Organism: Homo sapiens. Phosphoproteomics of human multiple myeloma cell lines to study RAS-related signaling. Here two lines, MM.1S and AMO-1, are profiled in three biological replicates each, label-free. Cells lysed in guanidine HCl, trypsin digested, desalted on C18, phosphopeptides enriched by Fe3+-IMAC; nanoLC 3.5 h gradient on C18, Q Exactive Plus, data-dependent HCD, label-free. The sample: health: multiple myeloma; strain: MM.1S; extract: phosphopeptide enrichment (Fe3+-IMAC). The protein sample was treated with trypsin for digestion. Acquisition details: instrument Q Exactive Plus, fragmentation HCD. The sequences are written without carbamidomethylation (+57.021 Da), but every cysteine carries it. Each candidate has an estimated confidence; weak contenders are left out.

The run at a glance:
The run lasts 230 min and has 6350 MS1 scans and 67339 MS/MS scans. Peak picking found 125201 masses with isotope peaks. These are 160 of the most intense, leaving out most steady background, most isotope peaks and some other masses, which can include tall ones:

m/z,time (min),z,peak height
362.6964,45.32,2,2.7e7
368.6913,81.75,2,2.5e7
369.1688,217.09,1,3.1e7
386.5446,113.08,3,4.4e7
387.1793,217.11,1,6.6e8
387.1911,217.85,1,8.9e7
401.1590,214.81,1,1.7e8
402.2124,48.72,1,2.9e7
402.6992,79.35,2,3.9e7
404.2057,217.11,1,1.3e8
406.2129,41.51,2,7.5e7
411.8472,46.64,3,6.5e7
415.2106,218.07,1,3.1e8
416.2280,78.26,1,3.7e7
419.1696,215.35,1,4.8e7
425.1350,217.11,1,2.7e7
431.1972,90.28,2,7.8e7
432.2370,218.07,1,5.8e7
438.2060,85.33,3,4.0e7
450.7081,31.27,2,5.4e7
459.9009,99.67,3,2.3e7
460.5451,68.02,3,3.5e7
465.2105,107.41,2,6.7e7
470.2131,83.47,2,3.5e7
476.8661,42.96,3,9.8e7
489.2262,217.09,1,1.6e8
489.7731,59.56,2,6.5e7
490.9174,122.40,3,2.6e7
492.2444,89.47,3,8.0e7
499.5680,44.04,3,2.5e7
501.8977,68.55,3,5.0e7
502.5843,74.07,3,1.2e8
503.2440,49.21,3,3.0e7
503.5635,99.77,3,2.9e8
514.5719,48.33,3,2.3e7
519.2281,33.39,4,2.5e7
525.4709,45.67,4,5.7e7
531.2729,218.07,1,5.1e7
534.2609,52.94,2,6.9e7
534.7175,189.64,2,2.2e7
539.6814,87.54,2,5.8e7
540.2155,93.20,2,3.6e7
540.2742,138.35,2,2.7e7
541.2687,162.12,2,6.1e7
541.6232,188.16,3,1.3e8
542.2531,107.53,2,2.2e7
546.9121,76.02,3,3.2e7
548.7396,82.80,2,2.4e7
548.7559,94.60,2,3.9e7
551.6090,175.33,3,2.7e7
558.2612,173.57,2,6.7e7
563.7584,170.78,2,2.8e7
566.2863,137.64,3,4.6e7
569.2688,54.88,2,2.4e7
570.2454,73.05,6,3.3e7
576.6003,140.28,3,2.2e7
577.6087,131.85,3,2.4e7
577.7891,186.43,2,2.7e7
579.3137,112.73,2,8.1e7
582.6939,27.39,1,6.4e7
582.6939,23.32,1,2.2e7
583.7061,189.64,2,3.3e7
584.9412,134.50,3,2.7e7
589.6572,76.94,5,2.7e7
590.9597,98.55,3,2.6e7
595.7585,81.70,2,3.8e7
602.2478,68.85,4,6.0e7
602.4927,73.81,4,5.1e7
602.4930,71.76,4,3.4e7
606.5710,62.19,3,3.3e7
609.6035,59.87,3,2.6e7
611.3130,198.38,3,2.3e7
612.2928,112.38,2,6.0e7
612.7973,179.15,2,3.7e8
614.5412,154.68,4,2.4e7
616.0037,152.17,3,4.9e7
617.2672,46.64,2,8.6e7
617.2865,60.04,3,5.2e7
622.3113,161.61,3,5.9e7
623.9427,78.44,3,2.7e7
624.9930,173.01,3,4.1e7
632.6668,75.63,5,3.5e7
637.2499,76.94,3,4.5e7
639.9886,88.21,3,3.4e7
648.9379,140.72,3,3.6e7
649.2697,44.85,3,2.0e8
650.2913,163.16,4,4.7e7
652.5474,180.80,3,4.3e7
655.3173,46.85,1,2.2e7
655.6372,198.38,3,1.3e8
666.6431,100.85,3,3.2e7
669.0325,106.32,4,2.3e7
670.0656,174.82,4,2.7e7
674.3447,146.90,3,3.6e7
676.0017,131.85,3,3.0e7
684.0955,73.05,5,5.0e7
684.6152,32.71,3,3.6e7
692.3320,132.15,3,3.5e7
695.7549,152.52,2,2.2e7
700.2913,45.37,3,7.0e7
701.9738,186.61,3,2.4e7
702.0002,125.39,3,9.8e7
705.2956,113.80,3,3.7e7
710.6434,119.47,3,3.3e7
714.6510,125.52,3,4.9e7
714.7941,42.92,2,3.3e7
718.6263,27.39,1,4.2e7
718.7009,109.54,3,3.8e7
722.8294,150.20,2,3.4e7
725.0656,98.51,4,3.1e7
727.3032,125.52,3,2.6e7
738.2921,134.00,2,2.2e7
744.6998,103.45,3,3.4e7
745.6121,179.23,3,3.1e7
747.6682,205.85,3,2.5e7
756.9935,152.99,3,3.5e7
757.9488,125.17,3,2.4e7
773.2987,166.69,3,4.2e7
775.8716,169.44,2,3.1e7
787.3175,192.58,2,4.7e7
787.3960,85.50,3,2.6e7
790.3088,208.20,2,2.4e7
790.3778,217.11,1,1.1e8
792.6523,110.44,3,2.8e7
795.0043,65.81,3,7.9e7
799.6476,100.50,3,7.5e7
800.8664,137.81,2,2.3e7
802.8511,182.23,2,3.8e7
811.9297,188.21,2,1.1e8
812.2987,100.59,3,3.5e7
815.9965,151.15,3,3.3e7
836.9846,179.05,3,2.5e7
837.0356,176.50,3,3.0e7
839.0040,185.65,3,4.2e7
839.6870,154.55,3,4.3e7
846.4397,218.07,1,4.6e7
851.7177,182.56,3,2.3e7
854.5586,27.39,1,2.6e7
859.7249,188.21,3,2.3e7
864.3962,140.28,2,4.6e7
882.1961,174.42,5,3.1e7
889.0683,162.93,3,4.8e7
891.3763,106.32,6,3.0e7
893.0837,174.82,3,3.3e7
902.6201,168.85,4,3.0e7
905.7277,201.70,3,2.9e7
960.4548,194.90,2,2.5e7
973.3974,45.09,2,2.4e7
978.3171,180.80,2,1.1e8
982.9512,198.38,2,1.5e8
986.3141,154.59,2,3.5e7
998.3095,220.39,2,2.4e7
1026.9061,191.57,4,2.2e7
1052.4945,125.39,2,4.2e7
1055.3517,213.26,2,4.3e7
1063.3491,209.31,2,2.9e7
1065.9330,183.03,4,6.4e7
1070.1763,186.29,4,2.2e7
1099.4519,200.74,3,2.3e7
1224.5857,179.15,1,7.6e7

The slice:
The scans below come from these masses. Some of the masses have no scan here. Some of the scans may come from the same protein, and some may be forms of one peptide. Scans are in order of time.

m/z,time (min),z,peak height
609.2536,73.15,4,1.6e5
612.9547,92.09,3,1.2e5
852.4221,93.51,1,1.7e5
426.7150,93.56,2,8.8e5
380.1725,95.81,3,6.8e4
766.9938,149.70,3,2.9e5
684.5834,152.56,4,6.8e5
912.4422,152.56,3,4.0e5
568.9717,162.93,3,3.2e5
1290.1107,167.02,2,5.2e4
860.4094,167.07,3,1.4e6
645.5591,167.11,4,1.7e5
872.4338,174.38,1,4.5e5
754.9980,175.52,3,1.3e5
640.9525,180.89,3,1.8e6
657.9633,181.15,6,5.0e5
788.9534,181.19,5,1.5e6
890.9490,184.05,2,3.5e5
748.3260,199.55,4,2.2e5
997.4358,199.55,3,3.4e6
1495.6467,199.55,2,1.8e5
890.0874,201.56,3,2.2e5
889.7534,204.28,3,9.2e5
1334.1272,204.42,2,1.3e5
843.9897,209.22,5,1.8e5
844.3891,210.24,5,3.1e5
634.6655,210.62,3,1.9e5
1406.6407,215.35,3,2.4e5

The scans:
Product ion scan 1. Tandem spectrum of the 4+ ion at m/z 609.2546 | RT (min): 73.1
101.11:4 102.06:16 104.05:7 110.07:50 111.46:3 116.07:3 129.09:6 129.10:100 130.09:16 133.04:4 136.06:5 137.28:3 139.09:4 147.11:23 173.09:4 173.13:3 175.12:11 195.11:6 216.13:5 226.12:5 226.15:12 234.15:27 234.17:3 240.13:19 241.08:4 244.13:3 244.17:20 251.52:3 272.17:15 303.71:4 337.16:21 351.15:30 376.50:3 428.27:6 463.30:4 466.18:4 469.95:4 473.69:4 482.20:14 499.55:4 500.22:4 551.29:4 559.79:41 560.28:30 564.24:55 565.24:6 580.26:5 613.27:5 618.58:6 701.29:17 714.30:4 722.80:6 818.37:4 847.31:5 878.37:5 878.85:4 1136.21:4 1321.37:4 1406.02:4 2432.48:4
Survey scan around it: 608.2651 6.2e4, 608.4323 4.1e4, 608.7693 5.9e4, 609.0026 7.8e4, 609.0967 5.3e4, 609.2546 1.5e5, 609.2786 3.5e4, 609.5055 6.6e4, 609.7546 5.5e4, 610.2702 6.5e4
Marked peaks: 101.11 -> imm K; 102.06 -> imm E; 104.05 -> imm M; 110.07 -> imm H; 129.10 -> y1-H2O; 130.09 -> y1-NH3; 133.04 -> imm C(cam); 147.11 -> y1; 216.13 -> y2-H2O; 234.15 -> y2; 351.15 -> b5++; 473.69 -> b7++; 564.24 -> b4; 618.58 -> b15+++; 701.29 -> b5; 722.80 -> b12-H3PO4++; 878.37 -> b15-H3PO4++
Proposed peptides: {"REYDHMNGSRES(+79.97)PVDCSVSK as its M+1 isotope": 0.75, "REYDHMNGS(+79.97)RESPVDCSVSK as its M+1 isotope": 0.15}
Positional isomers that this scan does not fully resolve.

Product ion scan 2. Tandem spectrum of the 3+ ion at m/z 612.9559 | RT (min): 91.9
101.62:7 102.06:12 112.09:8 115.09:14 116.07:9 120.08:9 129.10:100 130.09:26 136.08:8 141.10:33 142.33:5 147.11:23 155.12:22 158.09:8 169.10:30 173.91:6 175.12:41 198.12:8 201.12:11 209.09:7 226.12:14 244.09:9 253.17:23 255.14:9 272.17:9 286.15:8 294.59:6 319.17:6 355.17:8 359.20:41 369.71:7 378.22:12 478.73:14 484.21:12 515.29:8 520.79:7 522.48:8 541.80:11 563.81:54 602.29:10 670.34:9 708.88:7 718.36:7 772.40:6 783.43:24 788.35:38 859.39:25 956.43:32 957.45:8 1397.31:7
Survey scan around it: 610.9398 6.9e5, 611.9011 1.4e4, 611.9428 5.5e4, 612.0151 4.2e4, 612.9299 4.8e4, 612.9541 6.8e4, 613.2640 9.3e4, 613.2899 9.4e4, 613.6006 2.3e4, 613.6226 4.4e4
Marked peaks: 102.06 -> imm E; 112.09 -> imm R-NH3; 158.09 -> y1-NH3; 175.12 -> y1; 226.12 -> int(PAG); 255.14 -> y2-NH3; 272.17 -> y2; 359.20 -> y3; 478.73 -> y9++; 602.29 -> y5; 670.34 -> b7-H3PO4; 783.43 -> b8-H3PO4; 788.35 -> y7; 859.39 -> y8; 956.43 -> y9
Proposed peptides: {"KLSSANS(+79.97)LPAGEQDSPR": 0.45, "KLSS(+79.97)ANSLPAGEQDSPR": 0.30, "KLS(+79.97)SANSLPAGEQDSPR": 0.25}
Positional isomers that this scan does not fully resolve.

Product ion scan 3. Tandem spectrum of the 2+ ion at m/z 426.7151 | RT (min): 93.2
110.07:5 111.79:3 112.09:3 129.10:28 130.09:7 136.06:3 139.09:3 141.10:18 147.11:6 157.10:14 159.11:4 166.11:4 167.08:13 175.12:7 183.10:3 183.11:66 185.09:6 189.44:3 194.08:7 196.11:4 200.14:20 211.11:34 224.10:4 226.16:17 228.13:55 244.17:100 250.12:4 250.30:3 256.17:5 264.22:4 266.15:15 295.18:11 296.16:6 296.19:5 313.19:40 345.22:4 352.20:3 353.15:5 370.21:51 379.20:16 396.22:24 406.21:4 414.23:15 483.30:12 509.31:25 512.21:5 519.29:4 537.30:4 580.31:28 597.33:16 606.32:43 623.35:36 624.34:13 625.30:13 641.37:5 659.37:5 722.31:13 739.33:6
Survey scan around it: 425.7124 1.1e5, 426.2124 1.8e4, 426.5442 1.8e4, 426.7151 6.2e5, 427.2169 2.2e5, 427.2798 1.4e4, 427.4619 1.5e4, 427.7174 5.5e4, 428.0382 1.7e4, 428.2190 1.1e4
Marked peaks: 129.10 -> y1-H2O; 130.09 -> y1-NH3; 147.11 -> y1; 200.14 -> a2; 211.11 -> b2-NH3; 226.16 -> y2-H2O; 228.13 -> b2; 244.17 -> y2; 313.19 -> y3-H3PO4; 414.23 -> y4-H3PO4; 512.21 -> y4; 625.30 -> y5; 722.31 -> y6-NH3; 739.33 -> y6
Proposed peptides: {"LNLTS(+79.97)PK": 0.99}

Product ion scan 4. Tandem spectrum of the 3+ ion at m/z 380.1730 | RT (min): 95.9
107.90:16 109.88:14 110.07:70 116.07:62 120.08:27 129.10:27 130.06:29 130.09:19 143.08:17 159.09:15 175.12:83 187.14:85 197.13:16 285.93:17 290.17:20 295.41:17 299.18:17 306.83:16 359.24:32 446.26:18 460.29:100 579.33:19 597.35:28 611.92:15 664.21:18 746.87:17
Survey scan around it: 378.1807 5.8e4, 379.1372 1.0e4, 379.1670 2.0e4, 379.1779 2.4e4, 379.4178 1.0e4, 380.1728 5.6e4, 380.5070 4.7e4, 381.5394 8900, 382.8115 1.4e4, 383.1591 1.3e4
Marked peaks: 110.07 -> imm H; 159.09 -> imm W; 175.12 -> y1; 290.17 -> y5-H2O++; 299.18 -> y5++; 359.24 -> y3; 460.29 -> y4; 579.33 -> y5-H2O; 597.35 -> y5
Proposed peptides: {"S(+79.97)TSWHTALR": 0.35, "ST(+79.97)SWHTALR": 0.35, "STS(+79.97)WHTALR": 0.30}
Positional isomers that this scan does not fully resolve.

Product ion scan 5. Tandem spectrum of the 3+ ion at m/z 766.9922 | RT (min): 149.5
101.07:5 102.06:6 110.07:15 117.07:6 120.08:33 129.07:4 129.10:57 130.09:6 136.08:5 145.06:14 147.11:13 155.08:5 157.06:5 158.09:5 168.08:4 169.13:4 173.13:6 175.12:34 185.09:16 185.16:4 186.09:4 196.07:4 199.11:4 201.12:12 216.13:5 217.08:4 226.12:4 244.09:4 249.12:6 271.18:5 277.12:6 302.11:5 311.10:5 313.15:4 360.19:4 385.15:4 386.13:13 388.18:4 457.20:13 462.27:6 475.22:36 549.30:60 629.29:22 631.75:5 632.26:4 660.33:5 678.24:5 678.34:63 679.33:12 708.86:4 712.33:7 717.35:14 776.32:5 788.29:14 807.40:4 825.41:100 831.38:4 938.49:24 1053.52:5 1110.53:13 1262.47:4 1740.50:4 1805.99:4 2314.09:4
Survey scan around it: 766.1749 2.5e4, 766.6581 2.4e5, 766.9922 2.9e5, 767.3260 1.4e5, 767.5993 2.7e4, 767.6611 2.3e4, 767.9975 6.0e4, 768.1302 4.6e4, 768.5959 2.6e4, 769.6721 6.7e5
Marked peaks: 102.06 -> imm E; 117.07 -> a2; 120.08 -> imm F; 145.06 -> b2; 155.08 -> int(PG); 158.09 -> y1-NH3; 173.13 -> int(SL-CO); 175.12 -> y1; 201.12 -> int(SL); 216.13 -> int(SK); 217.08 -> int(ES); 249.12 -> int(FE-CO); 271.18 -> y2-NH3; 277.12 -> int(FE); 302.11 -> int(PGM(+15.99)); 360.19 -> b4; 388.18 -> int(GSKD); 457.20 -> b5-H2O; 462.27 -> y4; 475.22 -> b5; 549.30 -> y5; 629.29 -> b7; 631.75 -> b14-H3PO4++; 660.33 -> y6-H2O; 678.34 -> y6; 712.33 -> b8-CH4SO; 776.32 -> b8; 807.40 -> y7-H2O; 825.41 -> y7; 938.49 -> y8; 1053.52 -> y9; 1110.53 -> y10; 1262.47 -> b14-H3PO4
Proposed peptides: {"SGSKDPGM(+15.99)TGS(+79.97)SGDIFESSSLR as its M+1 isotope": 0.45, "SGSKDPGM(+15.99)TGSS(+79.97)GDIFESSSLR as its M+1 isotope": 0.30, "SGSKDPGM(+15.99)T(+79.97)GSSGDIFESSSLR as its M+1 isotope": 0.20}
Positional isomers that this scan does not fully resolve.

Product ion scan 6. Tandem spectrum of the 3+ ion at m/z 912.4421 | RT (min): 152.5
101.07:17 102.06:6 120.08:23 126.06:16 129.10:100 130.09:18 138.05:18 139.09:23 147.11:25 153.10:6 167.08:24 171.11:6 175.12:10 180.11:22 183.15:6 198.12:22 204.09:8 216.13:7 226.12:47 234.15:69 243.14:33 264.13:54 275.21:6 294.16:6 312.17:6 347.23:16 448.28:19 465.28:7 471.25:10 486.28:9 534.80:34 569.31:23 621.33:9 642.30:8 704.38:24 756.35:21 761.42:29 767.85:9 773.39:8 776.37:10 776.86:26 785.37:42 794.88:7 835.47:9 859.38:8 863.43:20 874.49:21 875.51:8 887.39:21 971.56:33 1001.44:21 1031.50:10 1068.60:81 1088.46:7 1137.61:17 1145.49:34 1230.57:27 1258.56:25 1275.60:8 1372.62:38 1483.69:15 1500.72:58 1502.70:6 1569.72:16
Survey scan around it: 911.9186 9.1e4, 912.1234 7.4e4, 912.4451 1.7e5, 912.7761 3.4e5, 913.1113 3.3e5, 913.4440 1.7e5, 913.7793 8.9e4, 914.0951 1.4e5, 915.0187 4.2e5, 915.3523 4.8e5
Marked peaks: 101.07 -> imm Q; 129.10 -> y1-H2O; 130.09 -> y1-NH3; 147.11 -> y1; 171.11 -> int(GL); 216.13 -> y2-H2O; 234.15 -> y2; 243.14 -> int(NK); 347.23 -> y3; 448.28 -> y4; 471.25 -> b4; 486.28 -> y10++; 534.80 -> y11++; 569.31 -> y12-H3PO4++; 642.30 -> b6; 756.35 -> b7; 761.42 -> y8; 785.37 -> b15-H3PO4++; 874.49 -> y9; 887.39 -> b8; 971.56 -> y10; 1001.44 -> b9; 1031.50 -> b21-H3PO4++; 1068.60 -> y11; 1088.46 -> b10; 1137.61 -> y12-H3PO4; 1145.49 -> b11; 1258.56 -> b12; 1372.62 -> b13; 1483.69 -> b14-NH3; 1500.72 -> b14; 1569.72 -> b15-H3PO4
Proposed peptides: {"RGAWGNNMNSGLNKS(+79.97)PPLGGAQTISK": 0.99}

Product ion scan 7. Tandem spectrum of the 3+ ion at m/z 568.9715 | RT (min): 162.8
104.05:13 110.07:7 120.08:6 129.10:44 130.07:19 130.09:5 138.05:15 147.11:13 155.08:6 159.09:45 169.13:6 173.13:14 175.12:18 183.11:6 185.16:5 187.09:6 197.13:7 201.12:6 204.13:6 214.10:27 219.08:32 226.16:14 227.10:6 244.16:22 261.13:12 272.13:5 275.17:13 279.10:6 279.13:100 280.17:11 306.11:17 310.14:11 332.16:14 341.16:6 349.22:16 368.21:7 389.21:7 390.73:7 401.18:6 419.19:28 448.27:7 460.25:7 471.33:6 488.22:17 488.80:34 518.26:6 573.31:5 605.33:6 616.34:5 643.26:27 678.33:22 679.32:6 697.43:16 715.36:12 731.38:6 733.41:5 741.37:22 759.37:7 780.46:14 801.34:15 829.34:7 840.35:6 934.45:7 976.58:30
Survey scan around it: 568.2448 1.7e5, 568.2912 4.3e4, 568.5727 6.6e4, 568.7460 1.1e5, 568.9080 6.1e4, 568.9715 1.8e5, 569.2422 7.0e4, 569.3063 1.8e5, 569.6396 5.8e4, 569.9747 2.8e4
Marked peaks: 104.05 -> imm M; 129.10 -> y1-H2O; 130.09 -> y1-NH3; 147.11 -> y1; 173.13 -> a2; 183.11 -> b2-H2O; 201.12 -> b2; 226.16 -> y2-H2O; 244.16 -> y2; 306.11 -> int(SAM(+15.99)); 332.16 -> int(AM(+15.99)L); 349.22 -> y6++; 390.73 -> y7-H3PO4++; 401.18 -> b4-H2O; 419.19 -> b4; 471.33 -> y4; 488.80 -> y9-H3PO4++; 697.43 -> y6; 731.38 -> b13++; 780.46 -> y7-H3PO4; 976.58 -> y9-H3PO4
Proposed peptides: {"LSAM(+15.99)LVPVT(+79.97)PEVKPK": 0.99}

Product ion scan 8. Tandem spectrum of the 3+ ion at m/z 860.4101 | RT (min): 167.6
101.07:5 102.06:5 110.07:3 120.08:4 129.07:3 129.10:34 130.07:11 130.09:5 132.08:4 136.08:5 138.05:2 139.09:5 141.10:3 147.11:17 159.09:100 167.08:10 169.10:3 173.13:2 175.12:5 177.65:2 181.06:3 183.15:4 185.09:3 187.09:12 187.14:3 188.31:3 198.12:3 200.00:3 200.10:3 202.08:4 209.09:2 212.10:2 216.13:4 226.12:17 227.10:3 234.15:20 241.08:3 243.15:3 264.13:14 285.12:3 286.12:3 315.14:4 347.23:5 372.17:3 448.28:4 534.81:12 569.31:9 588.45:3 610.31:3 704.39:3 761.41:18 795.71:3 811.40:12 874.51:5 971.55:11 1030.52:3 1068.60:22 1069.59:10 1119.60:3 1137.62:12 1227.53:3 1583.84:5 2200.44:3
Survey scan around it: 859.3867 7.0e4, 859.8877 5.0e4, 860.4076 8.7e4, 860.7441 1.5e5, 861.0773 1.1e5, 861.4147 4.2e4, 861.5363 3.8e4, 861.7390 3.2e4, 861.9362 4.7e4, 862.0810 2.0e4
Relative to scan 6, the neutral mass is about 156.10 Da lighter. Shared peaks include that scan's y2, y3, y4, y8, y9, y10, y11 and y11++.
Marked peaks: 101.07 -> a2; 129.07 -> b2; 129.10 -> y1-H2O; 130.09 -> y1-NH3; 147.11 -> y1; 159.09 -> imm W; 200.10 -> int(AQ); 202.08 -> int(NS); 216.13 -> y2-H2O; 234.15 -> y2; 243.15 -> int(NK); 286.12 -> int(GNN); 315.14 -> b3; 347.23 -> y3; 372.17 -> b4; 448.28 -> y4; 534.81 -> y11++; 569.31 -> y12-H3PO4++; 704.39 -> y7; 761.41 -> y8; 874.51 -> y9; 971.55 -> y10; 1068.60 -> y11; 1137.62 -> y12-H3PO4
Proposed peptides: {"GAWGNNMNSGLNKS(+79.97)PPLGGAQTISK": 0.95}

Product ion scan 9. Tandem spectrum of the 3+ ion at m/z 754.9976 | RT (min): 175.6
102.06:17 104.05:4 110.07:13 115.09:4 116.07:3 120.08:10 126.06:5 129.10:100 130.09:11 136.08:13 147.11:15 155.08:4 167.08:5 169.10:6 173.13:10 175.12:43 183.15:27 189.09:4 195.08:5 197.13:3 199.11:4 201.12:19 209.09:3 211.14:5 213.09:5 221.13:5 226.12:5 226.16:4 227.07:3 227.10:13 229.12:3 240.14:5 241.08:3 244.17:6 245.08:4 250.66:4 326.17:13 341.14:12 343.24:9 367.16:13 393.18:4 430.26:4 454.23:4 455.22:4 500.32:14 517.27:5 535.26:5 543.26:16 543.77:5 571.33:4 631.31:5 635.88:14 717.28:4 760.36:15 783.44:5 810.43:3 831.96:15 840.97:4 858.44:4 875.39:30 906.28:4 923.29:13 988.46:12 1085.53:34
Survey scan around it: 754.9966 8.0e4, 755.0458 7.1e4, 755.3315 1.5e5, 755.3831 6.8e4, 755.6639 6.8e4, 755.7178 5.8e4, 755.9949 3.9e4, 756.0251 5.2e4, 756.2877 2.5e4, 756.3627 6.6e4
Marked peaks: 102.06 -> imm E; 175.12 -> y1; 209.09 -> b2-NH3; 226.12 -> b2; 240.14 -> int(AAP); 326.17 -> int(PDL); 367.16 -> b4-NH3; 517.27 -> y5; 543.26 -> y10++; 631.31 -> y6; 760.36 -> y7; 875.39 -> y8; 906.28 -> b8-NH3; 923.29 -> b8; 988.46 -> y9; 1085.53 -> y10
Proposed peptides: {"QPGTCS(+79.97)PDLAAPLDENGAVDR": 0.90}

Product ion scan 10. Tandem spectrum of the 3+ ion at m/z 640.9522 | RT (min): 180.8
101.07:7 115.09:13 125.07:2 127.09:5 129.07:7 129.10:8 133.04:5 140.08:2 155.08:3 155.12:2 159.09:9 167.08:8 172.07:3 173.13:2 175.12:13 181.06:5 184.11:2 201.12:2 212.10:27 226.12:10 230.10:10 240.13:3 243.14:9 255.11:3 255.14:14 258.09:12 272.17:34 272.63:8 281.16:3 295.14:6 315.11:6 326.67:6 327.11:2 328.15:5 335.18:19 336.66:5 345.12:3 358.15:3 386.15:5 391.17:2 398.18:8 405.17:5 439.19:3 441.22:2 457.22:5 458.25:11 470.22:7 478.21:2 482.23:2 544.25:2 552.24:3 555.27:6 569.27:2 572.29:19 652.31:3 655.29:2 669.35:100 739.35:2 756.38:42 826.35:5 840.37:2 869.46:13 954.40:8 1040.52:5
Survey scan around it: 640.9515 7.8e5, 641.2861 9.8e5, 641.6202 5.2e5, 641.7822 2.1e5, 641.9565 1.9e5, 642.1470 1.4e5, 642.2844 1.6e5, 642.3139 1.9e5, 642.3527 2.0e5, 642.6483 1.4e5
Marked peaks: 101.07 -> a2; 127.09 -> int(GP-CO); 129.07 -> b2; 133.04 -> imm C(cam); 155.08 -> int(GP); 159.09 -> imm W; 172.07 -> int(GN); 173.13 -> int(SL-CO); 175.12 -> y1; 184.11 -> int(PN-CO); 201.12 -> int(SL); 212.10 -> int(PN); 226.12 -> b3; 230.10 -> int(PC-CO); 255.14 -> y2-NH3; 258.09 -> int(PC); 272.17 -> y2; 315.11 -> int(GPC); 326.67 -> y5-NH3++; 327.11 -> int(PCS-H2O); 335.18 -> y5++; 345.12 -> int(PCS); 358.15 -> a4; 386.15 -> b4; 398.18 -> int(PNW); 441.22 -> y3-NH3; 458.25 -> y3; 555.27 -> y4-NH3; 572.29 -> y4; 652.31 -> y5-NH3; 655.29 -> b7-H3PO4; 669.35 -> y5; 739.35 -> y6-NH3; 756.38 -> y6; 840.37 -> b9-H3PO4; 869.46 -> y7; 954.40 -> b10-H3PO4; 1040.52 -> y9
Proposed peptides: {"AGPCSLS(+79.97)QGNLSPNWPR": 0.70, "AGPCS(+79.97)LSQGNLSPNWPR": 0.30}
Positional isomers that this scan does not fully resolve.

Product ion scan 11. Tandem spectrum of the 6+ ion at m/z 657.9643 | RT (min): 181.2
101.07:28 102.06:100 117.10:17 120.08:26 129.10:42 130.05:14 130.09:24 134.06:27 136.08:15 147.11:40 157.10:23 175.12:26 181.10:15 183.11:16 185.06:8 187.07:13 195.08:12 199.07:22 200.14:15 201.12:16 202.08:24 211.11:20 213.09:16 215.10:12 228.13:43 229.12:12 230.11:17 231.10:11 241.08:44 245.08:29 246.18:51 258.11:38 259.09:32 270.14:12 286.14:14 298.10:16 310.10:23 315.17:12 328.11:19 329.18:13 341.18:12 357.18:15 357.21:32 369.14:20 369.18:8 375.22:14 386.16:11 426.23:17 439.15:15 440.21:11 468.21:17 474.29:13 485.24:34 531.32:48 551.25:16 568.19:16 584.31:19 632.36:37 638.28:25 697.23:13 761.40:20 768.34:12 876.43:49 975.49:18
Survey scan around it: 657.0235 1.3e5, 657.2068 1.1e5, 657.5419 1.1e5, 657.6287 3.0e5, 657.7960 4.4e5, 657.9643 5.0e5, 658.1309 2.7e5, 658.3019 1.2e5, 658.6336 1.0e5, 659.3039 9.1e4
Marked peaks: 101.07 -> imm Q; 102.06 -> imm E; 129.10 -> y1-H2O; 130.09 -> y1-NH3; 147.11 -> y1; 200.14 -> a2; 211.11 -> b2-NH3; 228.13 -> b2; 246.18 -> y2; 258.11 -> int(GEA); 286.14 -> int(GVE); 315.17 -> int(SNI); 329.18 -> int(TVQ); 357.18 -> int(VQE); 357.21 -> y3-H2O; 375.22 -> y3; 386.16 -> int(QGEA); 426.23 -> int(PTVQ); 468.21 -> b5-NH3; 474.29 -> y4; 485.24 -> b5; 531.32 -> y5; 584.31 -> b6; 632.36 -> y6; 761.40 -> y7; 768.34 -> b8-NH3; 876.43 -> y8; 975.49 -> y9
Proposed peptides: {"VQGEAVSNIQENTQT(+79.97)PTVQEESEEEEVDETGVEVK as its M+2 isotope": 0.45, "VQGEAVSNIQENT(+79.97)QTPTVQEESEEEEVDETGVEVK as its M+2 isotope": 0.10, "VQGEAVSNIQENTQTPTVQEES(+79.97)EEEEVDETGVEVK as its M+2 isotope": 0.10, "VQGEAVS(+79.97)NIQENTQTPTVQEESEEEEVDETGVEVK as its M+2 isotope": 0.10}
Positional isomers that this scan does not fully resolve.

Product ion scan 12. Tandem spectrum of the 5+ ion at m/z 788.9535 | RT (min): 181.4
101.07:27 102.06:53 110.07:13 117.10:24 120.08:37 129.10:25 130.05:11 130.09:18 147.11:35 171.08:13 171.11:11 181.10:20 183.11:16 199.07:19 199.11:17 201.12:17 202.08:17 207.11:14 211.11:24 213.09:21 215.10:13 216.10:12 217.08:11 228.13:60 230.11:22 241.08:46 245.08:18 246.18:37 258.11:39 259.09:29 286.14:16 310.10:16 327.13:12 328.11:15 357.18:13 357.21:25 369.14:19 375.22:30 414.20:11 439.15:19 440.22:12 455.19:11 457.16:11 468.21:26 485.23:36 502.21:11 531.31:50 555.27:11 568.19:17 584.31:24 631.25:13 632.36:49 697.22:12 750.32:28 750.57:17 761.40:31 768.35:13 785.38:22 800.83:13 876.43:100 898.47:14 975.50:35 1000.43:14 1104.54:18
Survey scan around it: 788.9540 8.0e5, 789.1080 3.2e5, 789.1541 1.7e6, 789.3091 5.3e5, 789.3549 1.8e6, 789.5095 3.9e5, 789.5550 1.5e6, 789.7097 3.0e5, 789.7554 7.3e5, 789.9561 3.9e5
Marked peaks: 101.07 -> imm Q; 102.06 -> imm E; 129.10 -> y1-H2O; 130.09 -> y1-NH3; 147.11 -> y1; 171.11 -> int(AV); 181.10 -> int(PT-H2O); 183.11 -> int(TV-H2O); 199.07 -> int(ES-H2O); 199.11 -> int(PT); 201.12 -> int(TV); 202.08 -> int(SN); 211.11 -> b2-NH3; 215.10 -> int(VD); 216.10 -> int(NT); 217.08 -> int(ES); 228.13 -> b2; 230.11 -> int(TQ); 241.08 -> int(EE-H2O); 245.08 -> int(DE); 246.18 -> y2; 258.11 -> int(QE); 259.09 -> int(EE); 286.14 -> int(GVE); 357.18 -> int(VQE); 357.21 -> y3-H2O; 375.22 -> y3; 414.20 -> b4; 468.21 -> b5-NH3; 485.23 -> b5; 531.31 -> y5; 584.31 -> b6; 632.36 -> y6; 761.40 -> y7; 768.35 -> b8-NH3; 785.38 -> b8; 876.43 -> y8; 898.47 -> b9; 975.50 -> y9; 1104.54 -> y10
Proposed peptides: {"VQGEAVSNIQENTQT(+79.97)PTVQEESEEEEVDETGVEVK": 0.50, "VQGEAVSNIQENT(+79.97)QTPTVQEESEEEEVDETGVEVK": 0.15, "VQGEAVSNIQENTQTPTVQEES(+79.97)EEEEVDETGVEVK": 0.10, "VQGEAVSNIQENTQTPT(+79.97)VQEESEEEEVDETGVEVK": 0.10}
Positional isomers that this scan does not fully resolve.

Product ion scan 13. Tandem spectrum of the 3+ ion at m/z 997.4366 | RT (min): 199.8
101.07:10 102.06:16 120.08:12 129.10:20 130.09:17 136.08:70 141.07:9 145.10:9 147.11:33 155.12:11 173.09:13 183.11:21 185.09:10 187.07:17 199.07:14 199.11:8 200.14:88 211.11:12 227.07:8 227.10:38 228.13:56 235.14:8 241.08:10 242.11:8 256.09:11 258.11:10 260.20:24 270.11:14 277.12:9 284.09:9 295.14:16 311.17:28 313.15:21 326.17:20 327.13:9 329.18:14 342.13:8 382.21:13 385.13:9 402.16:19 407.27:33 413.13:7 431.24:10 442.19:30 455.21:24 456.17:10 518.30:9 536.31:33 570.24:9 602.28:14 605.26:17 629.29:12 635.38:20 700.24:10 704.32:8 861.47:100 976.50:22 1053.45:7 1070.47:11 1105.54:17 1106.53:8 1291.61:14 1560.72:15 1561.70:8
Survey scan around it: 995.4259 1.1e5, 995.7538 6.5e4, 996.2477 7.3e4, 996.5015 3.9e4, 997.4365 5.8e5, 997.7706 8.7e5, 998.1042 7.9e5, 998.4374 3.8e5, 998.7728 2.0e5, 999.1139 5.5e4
Marked peaks: 101.07 -> imm Q; 102.06 -> imm E; 120.08 -> imm F; 129.10 -> y1-H2O; 130.09 -> y1-NH3; 136.08 -> imm Y; 145.10 -> int(TA-CO); 147.11 -> y1; 173.09 -> int(TA); 185.09 -> int(PS); 187.07 -> int(EG); 199.11 -> int(PE-CO); 200.14 -> a2; 211.11 -> b2-NH3; 227.10 -> int(PE); 228.13 -> b2; 258.11 -> int(QE); 260.20 -> y2; 277.12 -> int(EF); 295.14 -> int(PSQ-H2O); 311.17 -> b3-H2O; 313.15 -> int(PSQ); 326.17 -> int(PEV); 327.13 -> int(NDP); 329.18 -> b3; 342.13 -> int(EDP); 382.21 -> b4-H2O; 402.16 -> int(TAND); 407.27 -> y3; 431.24 -> y7++; 442.19 -> int(PSQE); 455.21 -> int(PEVE); 518.30 -> y4-H2O; 536.31 -> y4; 602.28 -> int(PEVEF); 605.26 -> int(PSQEY); 629.29 -> b6; 635.38 -> y5; 704.32 -> int(PSQEYV); 861.47 -> y7; 976.50 -> y8; 1053.45 -> b10-NH3; 1070.47 -> b10; 1105.54 -> y9; 1291.61 -> y11; 1560.72 -> y14-H3PO4
Proposed peptides: {"NLTANDPSQEYVAS(+79.97)EGEEDPEVEFLK": 0.90, "NLTANDPSQEY(+79.97)VASEGEEDPEVEFLK": 0.05}
Positional isomers that this scan does not fully resolve.

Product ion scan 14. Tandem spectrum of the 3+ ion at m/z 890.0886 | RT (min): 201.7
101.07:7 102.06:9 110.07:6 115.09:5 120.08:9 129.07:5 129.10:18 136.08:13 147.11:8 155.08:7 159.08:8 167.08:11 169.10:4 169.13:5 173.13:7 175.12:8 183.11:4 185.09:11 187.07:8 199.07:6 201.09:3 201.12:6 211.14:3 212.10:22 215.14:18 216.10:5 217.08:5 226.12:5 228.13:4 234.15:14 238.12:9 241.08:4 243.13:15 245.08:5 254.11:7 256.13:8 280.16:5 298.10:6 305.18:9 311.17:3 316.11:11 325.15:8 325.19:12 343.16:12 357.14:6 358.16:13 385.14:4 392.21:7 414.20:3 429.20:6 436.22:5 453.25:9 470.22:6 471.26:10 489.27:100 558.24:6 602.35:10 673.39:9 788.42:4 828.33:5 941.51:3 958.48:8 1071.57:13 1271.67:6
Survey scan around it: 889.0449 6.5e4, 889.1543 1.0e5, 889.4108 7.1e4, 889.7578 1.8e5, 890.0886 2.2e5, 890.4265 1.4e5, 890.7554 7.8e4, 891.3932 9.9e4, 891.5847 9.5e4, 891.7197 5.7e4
Marked peaks: 101.07 -> imm Q; 102.06 -> imm E; 129.10 -> y1-H2O; 147.11 -> y1; 159.08 -> int(SA); 167.08 -> int(PS-H2O); 173.13 -> int(SL-CO); 183.11 -> int(SL-H2O); 185.09 -> int(PS); 187.07 -> int(DA); 199.07 -> int(ES-H2O); 201.09 -> int(AE); 201.12 -> int(SL); 211.14 -> int(LP); 212.10 -> int(NP); 215.14 -> a2; 216.10 -> int(QS); 217.08 -> int(ES); 228.13 -> int(NL); 234.15 -> y2; 238.12 -> int(PSA-H2O); 243.13 -> b2; 245.08 -> int(ED); 256.13 -> int(PSA); 298.10 -> int(EDA-H2O); 305.18 -> y3; 316.11 -> int(EDA); 325.19 -> int(PNL); 343.16 -> int(PSAS); 358.16 -> b3; 392.21 -> y4; 429.20 -> b4; 453.25 -> int(PNLQ); 471.26 -> y5-H2O; 489.27 -> y5; 558.24 -> b5; 602.35 -> y6; 673.39 -> y7; 788.42 -> y8; 828.33 -> b8-H2O; 1071.57 -> y11-H3PO4
Proposed peptides: {"LEDAESSNPNLQSLLS(+79.97)TDALPSASK as its M+1 isotope": 0.80, "LEDAESSNPNLQSLLST(+79.97)DALPSASK as its M+1 isotope": 0.15}
Positional isomers that this scan does not fully resolve.

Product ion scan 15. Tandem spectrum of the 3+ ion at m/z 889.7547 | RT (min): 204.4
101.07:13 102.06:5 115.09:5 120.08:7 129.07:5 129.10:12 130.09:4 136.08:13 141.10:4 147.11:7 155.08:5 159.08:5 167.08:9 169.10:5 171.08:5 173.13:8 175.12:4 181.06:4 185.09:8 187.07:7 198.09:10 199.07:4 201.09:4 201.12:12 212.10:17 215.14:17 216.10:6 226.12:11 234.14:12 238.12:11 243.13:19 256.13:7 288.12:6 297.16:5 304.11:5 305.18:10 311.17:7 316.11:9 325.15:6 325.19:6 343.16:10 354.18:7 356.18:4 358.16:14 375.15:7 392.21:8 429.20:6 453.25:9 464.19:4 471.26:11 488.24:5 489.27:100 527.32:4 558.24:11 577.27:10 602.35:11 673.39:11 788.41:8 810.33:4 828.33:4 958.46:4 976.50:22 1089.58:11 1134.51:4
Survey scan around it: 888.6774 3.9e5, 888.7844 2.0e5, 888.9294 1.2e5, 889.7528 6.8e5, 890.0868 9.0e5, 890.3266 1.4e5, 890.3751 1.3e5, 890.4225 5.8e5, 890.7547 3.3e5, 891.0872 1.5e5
Marked peaks: 101.07 -> imm Q; 102.06 -> imm E; 129.10 -> y1-H2O; 130.09 -> y1-NH3; 147.11 -> y1; 159.08 -> int(SA); 167.08 -> int(PS-H2O); 173.13 -> int(LS-CO); 185.09 -> int(PS); 187.07 -> int(DA); 201.09 -> int(AE); 201.12 -> int(LS); 212.10 -> int(NP); 215.14 -> a2; 234.14 -> y2; 238.12 -> int(PSA-H2O); 243.13 -> b2; 256.13 -> int(PSA); 288.12 -> int(AES); 304.11 -> int(ESS); 305.18 -> y3; 316.11 -> int(EDA); 325.19 -> int(PNL); 343.16 -> int(PSAS); 358.16 -> b3; 375.15 -> int(AESS); 392.21 -> y4; 429.20 -> b4; 453.25 -> int(PNLQ); 471.26 -> y5-H2O; 489.27 -> y5; 558.24 -> b5; 602.35 -> y6; 673.39 -> y7; 788.41 -> y8; 828.33 -> b8-H2O; 976.50 -> y10; 1089.58 -> y11
Proposed peptides: {"LEDAESSNPNLQS(+79.97)LLSTDALPSASK": 0.75, "LEDAESS(+79.97)NPNLQSLLSTDALPSASK": 0.15, "LEDAES(+79.97)SNPNLQSLLSTDALPSASK": 0.10}
Positional isomers that this scan does not fully resolve.

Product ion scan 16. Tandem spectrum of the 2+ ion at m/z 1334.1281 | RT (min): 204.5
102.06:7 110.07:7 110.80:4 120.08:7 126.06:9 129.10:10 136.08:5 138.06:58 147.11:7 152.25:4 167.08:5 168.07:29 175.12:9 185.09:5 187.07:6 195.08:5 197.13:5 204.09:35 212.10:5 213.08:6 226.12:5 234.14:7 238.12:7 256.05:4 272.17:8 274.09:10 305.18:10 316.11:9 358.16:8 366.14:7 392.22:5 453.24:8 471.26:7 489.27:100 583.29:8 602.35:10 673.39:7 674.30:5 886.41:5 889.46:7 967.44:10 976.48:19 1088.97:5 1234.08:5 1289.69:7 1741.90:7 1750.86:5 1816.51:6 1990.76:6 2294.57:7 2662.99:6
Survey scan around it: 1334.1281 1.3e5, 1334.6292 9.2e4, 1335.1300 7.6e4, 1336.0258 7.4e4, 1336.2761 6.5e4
Marked peaks: 102.06 -> imm E; 129.10 -> y1-H2O; 147.11 -> y1; 234.14 -> y2; 305.18 -> y3; 316.11 -> int(EDA); 358.16 -> b3; 392.22 -> y4; 453.24 -> int(PNLQ); 471.26 -> y5-H2O; 489.27 -> y5; 602.35 -> y6; 673.39 -> y7; 889.46 -> y9; 976.48 -> y10; 1289.69 -> y13
Proposed peptides: {"LEDAESS(+79.97)NPNLQSLLSTDALPSASK": 0.45, "LEDAES(+79.97)SNPNLQSLLSTDALPSASK": 0.35, "LEDAESSNPNLQS(+79.97)LLSTDALPSASK": 0.10}
Positional isomers that this scan does not fully resolve.

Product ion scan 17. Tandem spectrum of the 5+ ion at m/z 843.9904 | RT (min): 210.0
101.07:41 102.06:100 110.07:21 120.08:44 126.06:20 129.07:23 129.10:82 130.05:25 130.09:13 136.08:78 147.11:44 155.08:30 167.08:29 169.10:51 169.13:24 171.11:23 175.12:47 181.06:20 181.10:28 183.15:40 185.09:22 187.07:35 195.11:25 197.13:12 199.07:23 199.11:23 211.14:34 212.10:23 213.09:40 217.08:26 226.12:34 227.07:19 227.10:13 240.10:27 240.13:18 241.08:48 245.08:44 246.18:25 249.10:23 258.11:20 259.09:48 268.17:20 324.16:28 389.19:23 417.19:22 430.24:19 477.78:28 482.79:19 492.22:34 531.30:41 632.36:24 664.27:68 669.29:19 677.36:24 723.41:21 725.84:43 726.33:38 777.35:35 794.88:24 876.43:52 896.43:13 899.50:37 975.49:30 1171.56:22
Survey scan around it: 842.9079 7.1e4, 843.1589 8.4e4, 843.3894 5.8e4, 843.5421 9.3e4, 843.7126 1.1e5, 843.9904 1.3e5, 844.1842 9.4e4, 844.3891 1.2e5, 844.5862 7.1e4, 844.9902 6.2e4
Marked peaks: 101.07 -> imm Q; 102.06 -> imm E; 120.08 -> imm F; 129.10 -> y1-H2O; 130.09 -> y1-NH3; 147.11 -> y1; 246.18 -> y2; 430.24 -> b8++; 531.30 -> y5; 632.36 -> y6; 876.43 -> y8; 975.49 -> y9
Proposed peptides: {"FKVQGEAVS(+79.97)NIQENTQTPTVQEESEEEEVDETGVEVK": 0.45, "FKVQGEAVSNIQENTQT(+79.97)PTVQEESEEEEVDETGVEVK": 0.10}
Positional isomers that this scan does not fully resolve.

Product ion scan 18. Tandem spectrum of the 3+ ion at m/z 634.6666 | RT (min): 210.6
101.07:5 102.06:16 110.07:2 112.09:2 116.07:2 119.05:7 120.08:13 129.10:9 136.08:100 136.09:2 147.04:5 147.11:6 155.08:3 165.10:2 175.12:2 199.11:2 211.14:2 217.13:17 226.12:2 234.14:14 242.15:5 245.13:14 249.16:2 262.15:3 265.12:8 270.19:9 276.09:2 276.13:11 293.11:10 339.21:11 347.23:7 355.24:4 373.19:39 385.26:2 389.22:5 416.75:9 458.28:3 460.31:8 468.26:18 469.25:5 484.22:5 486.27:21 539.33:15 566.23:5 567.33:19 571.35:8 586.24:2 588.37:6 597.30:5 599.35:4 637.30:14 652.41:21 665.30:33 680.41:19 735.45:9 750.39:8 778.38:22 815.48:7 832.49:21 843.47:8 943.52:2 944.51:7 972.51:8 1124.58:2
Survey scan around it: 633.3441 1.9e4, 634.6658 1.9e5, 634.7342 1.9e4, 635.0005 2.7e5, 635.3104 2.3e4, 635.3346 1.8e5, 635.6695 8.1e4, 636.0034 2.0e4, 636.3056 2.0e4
Marked peaks: 101.07 -> imm Q; 102.06 -> imm E; 112.09 -> imm R-NH3; 120.08 -> imm F; 129.10 -> y1-H2O; 136.08 -> imm Y; 147.11 -> y1; 217.13 -> int(PF-CO); 234.14 -> y2; 242.15 -> int(QL); 245.13 -> int(PF); 265.12 -> int(YE-CO); 270.19 -> b2; 276.13 -> int(FQ); 293.11 -> int(YE); 339.21 -> b3-H3PO4; 347.23 -> y3; 355.24 -> int(QLL); 373.19 -> int(PFQ); 389.22 -> int(FQL); 416.75 -> y7++; 460.31 -> y4; 468.26 -> b4-H3PO4; 486.27 -> int(PFQL); 566.23 -> b4; 567.33 -> b5-H3PO4; 571.35 -> y5-NH3; 588.37 -> y5; 599.35 -> int(PFQLL); 637.30 -> a5; 665.30 -> b5; 680.41 -> b6-H3PO4; 735.45 -> y6; 750.39 -> a6; 778.38 -> b6; 832.49 -> y7; 843.47 -> b7-H3PO4; 943.52 -> y8-H2O; 944.51 -> y8-NH3; 972.51 -> b8-H3PO4; 1124.58 -> y9
Proposed peptides: {"RLS(+79.97)EVIYEPFQLLSK": 0.99}

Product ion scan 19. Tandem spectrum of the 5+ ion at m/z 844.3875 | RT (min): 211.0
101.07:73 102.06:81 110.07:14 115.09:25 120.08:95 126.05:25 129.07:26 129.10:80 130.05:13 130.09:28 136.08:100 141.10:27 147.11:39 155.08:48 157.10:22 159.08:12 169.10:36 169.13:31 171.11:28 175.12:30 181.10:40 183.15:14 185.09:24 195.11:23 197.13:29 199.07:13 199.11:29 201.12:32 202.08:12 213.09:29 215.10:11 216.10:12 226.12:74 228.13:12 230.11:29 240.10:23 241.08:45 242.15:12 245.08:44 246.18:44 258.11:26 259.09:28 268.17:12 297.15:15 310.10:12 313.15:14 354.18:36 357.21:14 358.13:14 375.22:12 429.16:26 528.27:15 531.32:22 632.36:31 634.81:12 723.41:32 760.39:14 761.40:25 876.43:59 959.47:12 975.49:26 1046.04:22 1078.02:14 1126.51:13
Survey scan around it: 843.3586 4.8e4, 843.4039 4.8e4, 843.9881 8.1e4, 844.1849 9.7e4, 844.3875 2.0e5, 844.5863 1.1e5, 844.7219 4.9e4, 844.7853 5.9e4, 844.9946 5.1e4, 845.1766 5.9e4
Marked peaks: 101.07 -> imm Q; 102.06 -> imm E; 120.08 -> imm F; 129.10 -> y1-H2O; 130.09 -> y1-NH3; 147.11 -> y1; 240.10 -> int(GEA-H2O); 246.18 -> y2; 258.11 -> int(GEA); 357.21 -> y3-H2O; 375.22 -> y3; 531.32 -> y5; 632.36 -> y6; 760.39 -> b7; 761.40 -> y7; 876.43 -> y8; 975.49 -> y9
Proposed peptides: {"FKVQGEAVS(+79.97)NIQENTQTPTVQEESEEEEVDETGVEVK as its M+2 isotope": 0.60, "FKVQGEAVSNIQENTQT(+79.97)PTVQEESEEEEVDETGVEVK as its M+2 isotope": 0.10}
Positional isomers that this scan does not fully resolve.

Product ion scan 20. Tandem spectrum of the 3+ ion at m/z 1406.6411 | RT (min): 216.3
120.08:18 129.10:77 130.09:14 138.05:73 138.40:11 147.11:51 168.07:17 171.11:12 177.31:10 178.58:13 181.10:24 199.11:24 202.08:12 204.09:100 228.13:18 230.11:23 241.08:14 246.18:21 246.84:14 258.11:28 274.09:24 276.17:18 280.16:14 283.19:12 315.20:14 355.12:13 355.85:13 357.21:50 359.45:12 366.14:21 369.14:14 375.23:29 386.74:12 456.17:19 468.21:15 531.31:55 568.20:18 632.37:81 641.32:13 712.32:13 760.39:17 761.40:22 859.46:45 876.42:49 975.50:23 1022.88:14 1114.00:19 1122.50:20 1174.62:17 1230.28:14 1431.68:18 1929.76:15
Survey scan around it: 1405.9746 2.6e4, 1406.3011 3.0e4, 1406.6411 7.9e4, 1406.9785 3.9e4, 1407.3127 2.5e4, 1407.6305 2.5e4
Marked peaks: 120.08 -> imm F; 129.10 -> y1-H2O; 130.09 -> y1-NH3; 147.11 -> y1; 246.18 -> y2; 258.11 -> int(GEA); 276.17 -> b2; 357.21 -> y3-H2O; 531.31 -> y5; 632.37 -> y6; 760.39 -> b7; 761.40 -> y7; 859.46 -> b8; 876.42 -> y8; 975.50 -> y9; 1122.50 -> y20-H3PO4++
Proposed peptides: {"FKVQGEAVSNIQENTQTPTVQEES(+79.97)EEEEVDETGVEVK as its M+2 isotope": 0.55, "FKVQGEAVSNIQENTQTPT(+79.97)VQEESEEEEVDETGVEVK as its M+2 isotope": 0.20, "FKVQGEAVSNIQENTQT(+79.97)PTVQEESEEEEVDETGVEVK as its M+2 isotope": 0.10}
Positional isomers that this scan does not fully resolve.

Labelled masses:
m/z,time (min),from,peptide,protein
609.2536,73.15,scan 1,REYDHMNGSRES(+79.97)PVDCSVSK as its M+1 isotope (site uncertain),FLI1
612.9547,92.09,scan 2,KLSSANS(+79.97)LPAGEQDSPR (site uncertain),ARHGAP6
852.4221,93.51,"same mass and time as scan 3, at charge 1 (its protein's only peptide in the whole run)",LNLTS(+79.97)PK,ANKHD1 (rests on one peptide)
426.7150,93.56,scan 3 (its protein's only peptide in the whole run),LNLTS(+79.97)PK,ANKHD1 (rests on one peptide)
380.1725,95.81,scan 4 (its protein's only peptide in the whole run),S(+79.97)TSWHTALR (site uncertain),TRIO (rests on one peptide)
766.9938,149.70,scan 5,SGSKDPGM(+15.99)TGS(+79.97)SGDIFESSSLR as its M+1 isotope (site uncertain),ARHGAP6
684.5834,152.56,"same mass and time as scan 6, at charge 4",RGAWGNNMNSGLNKS(+79.97)PPLGGAQTISK,FLI1
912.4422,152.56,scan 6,RGAWGNNMNSGLNKS(+79.97)PPLGGAQTISK,FLI1
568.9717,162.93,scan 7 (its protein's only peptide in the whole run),LSAM(+15.99)LVPVT(+79.97)PEVKPK,HMGN5 (rests on one peptide)
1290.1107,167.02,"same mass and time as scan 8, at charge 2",GAWGNNMNSGLNKS(+79.97)PPLGGAQTISK,FLI1
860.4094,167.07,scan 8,GAWGNNMNSGLNKS(+79.97)PPLGGAQTISK,FLI1
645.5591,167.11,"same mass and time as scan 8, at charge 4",GAWGNNMNSGLNKS(+79.97)PPLGGAQTISK,FLI1
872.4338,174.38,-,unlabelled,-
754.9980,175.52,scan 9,QPGTCS(+79.97)PDLAAPLDENGAVDR,ZNF217
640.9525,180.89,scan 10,AGPCSLS(+79.97)QGNLSPNWPR (site uncertain),ARHGAP6
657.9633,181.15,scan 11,VQGEAVSNIQENTQT(+79.97)PTVQEESEEEEVDETGVEVK as its M+2 isotope (only a guess),"NACA, if the peptide is right"
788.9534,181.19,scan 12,VQGEAVSNIQENTQT(+79.97)PTVQEESEEEEVDETGVEVK (site uncertain),NACA
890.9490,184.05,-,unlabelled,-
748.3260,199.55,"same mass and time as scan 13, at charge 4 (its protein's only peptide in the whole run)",NLTANDPSQEYVAS(+79.97)EGEEDPEVEFLK (site uncertain),CIR1 (rests on one peptide)
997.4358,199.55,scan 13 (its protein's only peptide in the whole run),NLTANDPSQEYVAS(+79.97)EGEEDPEVEFLK (site uncertain),CIR1 (rests on one peptide)
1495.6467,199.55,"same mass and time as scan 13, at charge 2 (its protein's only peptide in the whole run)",NLTANDPSQEYVAS(+79.97)EGEEDPEVEFLK (site uncertain),CIR1 (rests on one peptide)
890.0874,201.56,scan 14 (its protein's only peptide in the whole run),LEDAESSNPNLQSLLS(+79.97)TDALPSASK as its M+1 isotope (site uncertain),ASF1A (rests on one peptide)
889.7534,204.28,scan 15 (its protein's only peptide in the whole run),LEDAESSNPNLQS(+79.97)LLSTDALPSASK (site uncertain),ASF1A (rests on one peptide)
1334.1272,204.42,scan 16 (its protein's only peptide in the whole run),LEDAESS(+79.97)NPNLQSLLSTDALPSASK (site uncertain),ASF1A (rests on one peptide)
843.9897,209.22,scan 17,FKVQGEAVS(+79.97)NIQENTQTPTVQEESEEEEVDETGVEVK (only a guess),"NACA, if the peptide is right"
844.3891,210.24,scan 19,FKVQGEAVS(+79.97)NIQENTQTPTVQEESEEEEVDETGVEVK as its M+2 isotope (uncertain),"NACA, if the peptide is right"
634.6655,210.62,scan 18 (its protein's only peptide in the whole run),RLS(+79.97)EVIYEPFQLLSK,TEX2 (rests on one peptide)
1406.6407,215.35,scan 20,FKVQGEAVSNIQENTQTPTVQEES(+79.97)EEEEVDETGVEVK as its M+2 isotope (site uncertain),NACA

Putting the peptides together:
- Scans 1, 6 and 8: 3 peptides of Friend leukemia integration 1 transcription factor (FLI1, Q01543). These scans cover residues 68-87 and 227-252 of its 452 residues.
- Scans 2, 5 and 10: 3 peptides of Rho GTPase-activating protein 6 (ARHGAP6, O43182). These scans cover residues 744-782 and 925-941 of its 974 residues.
- Scans 12 and 20: 2 peptides of Nascent polypeptide-associated complex subunit alpha (NACA, Q13765). These scans cover residues 143-179 of its 215 residues. Scans 11, 17 and 19 may belong here too.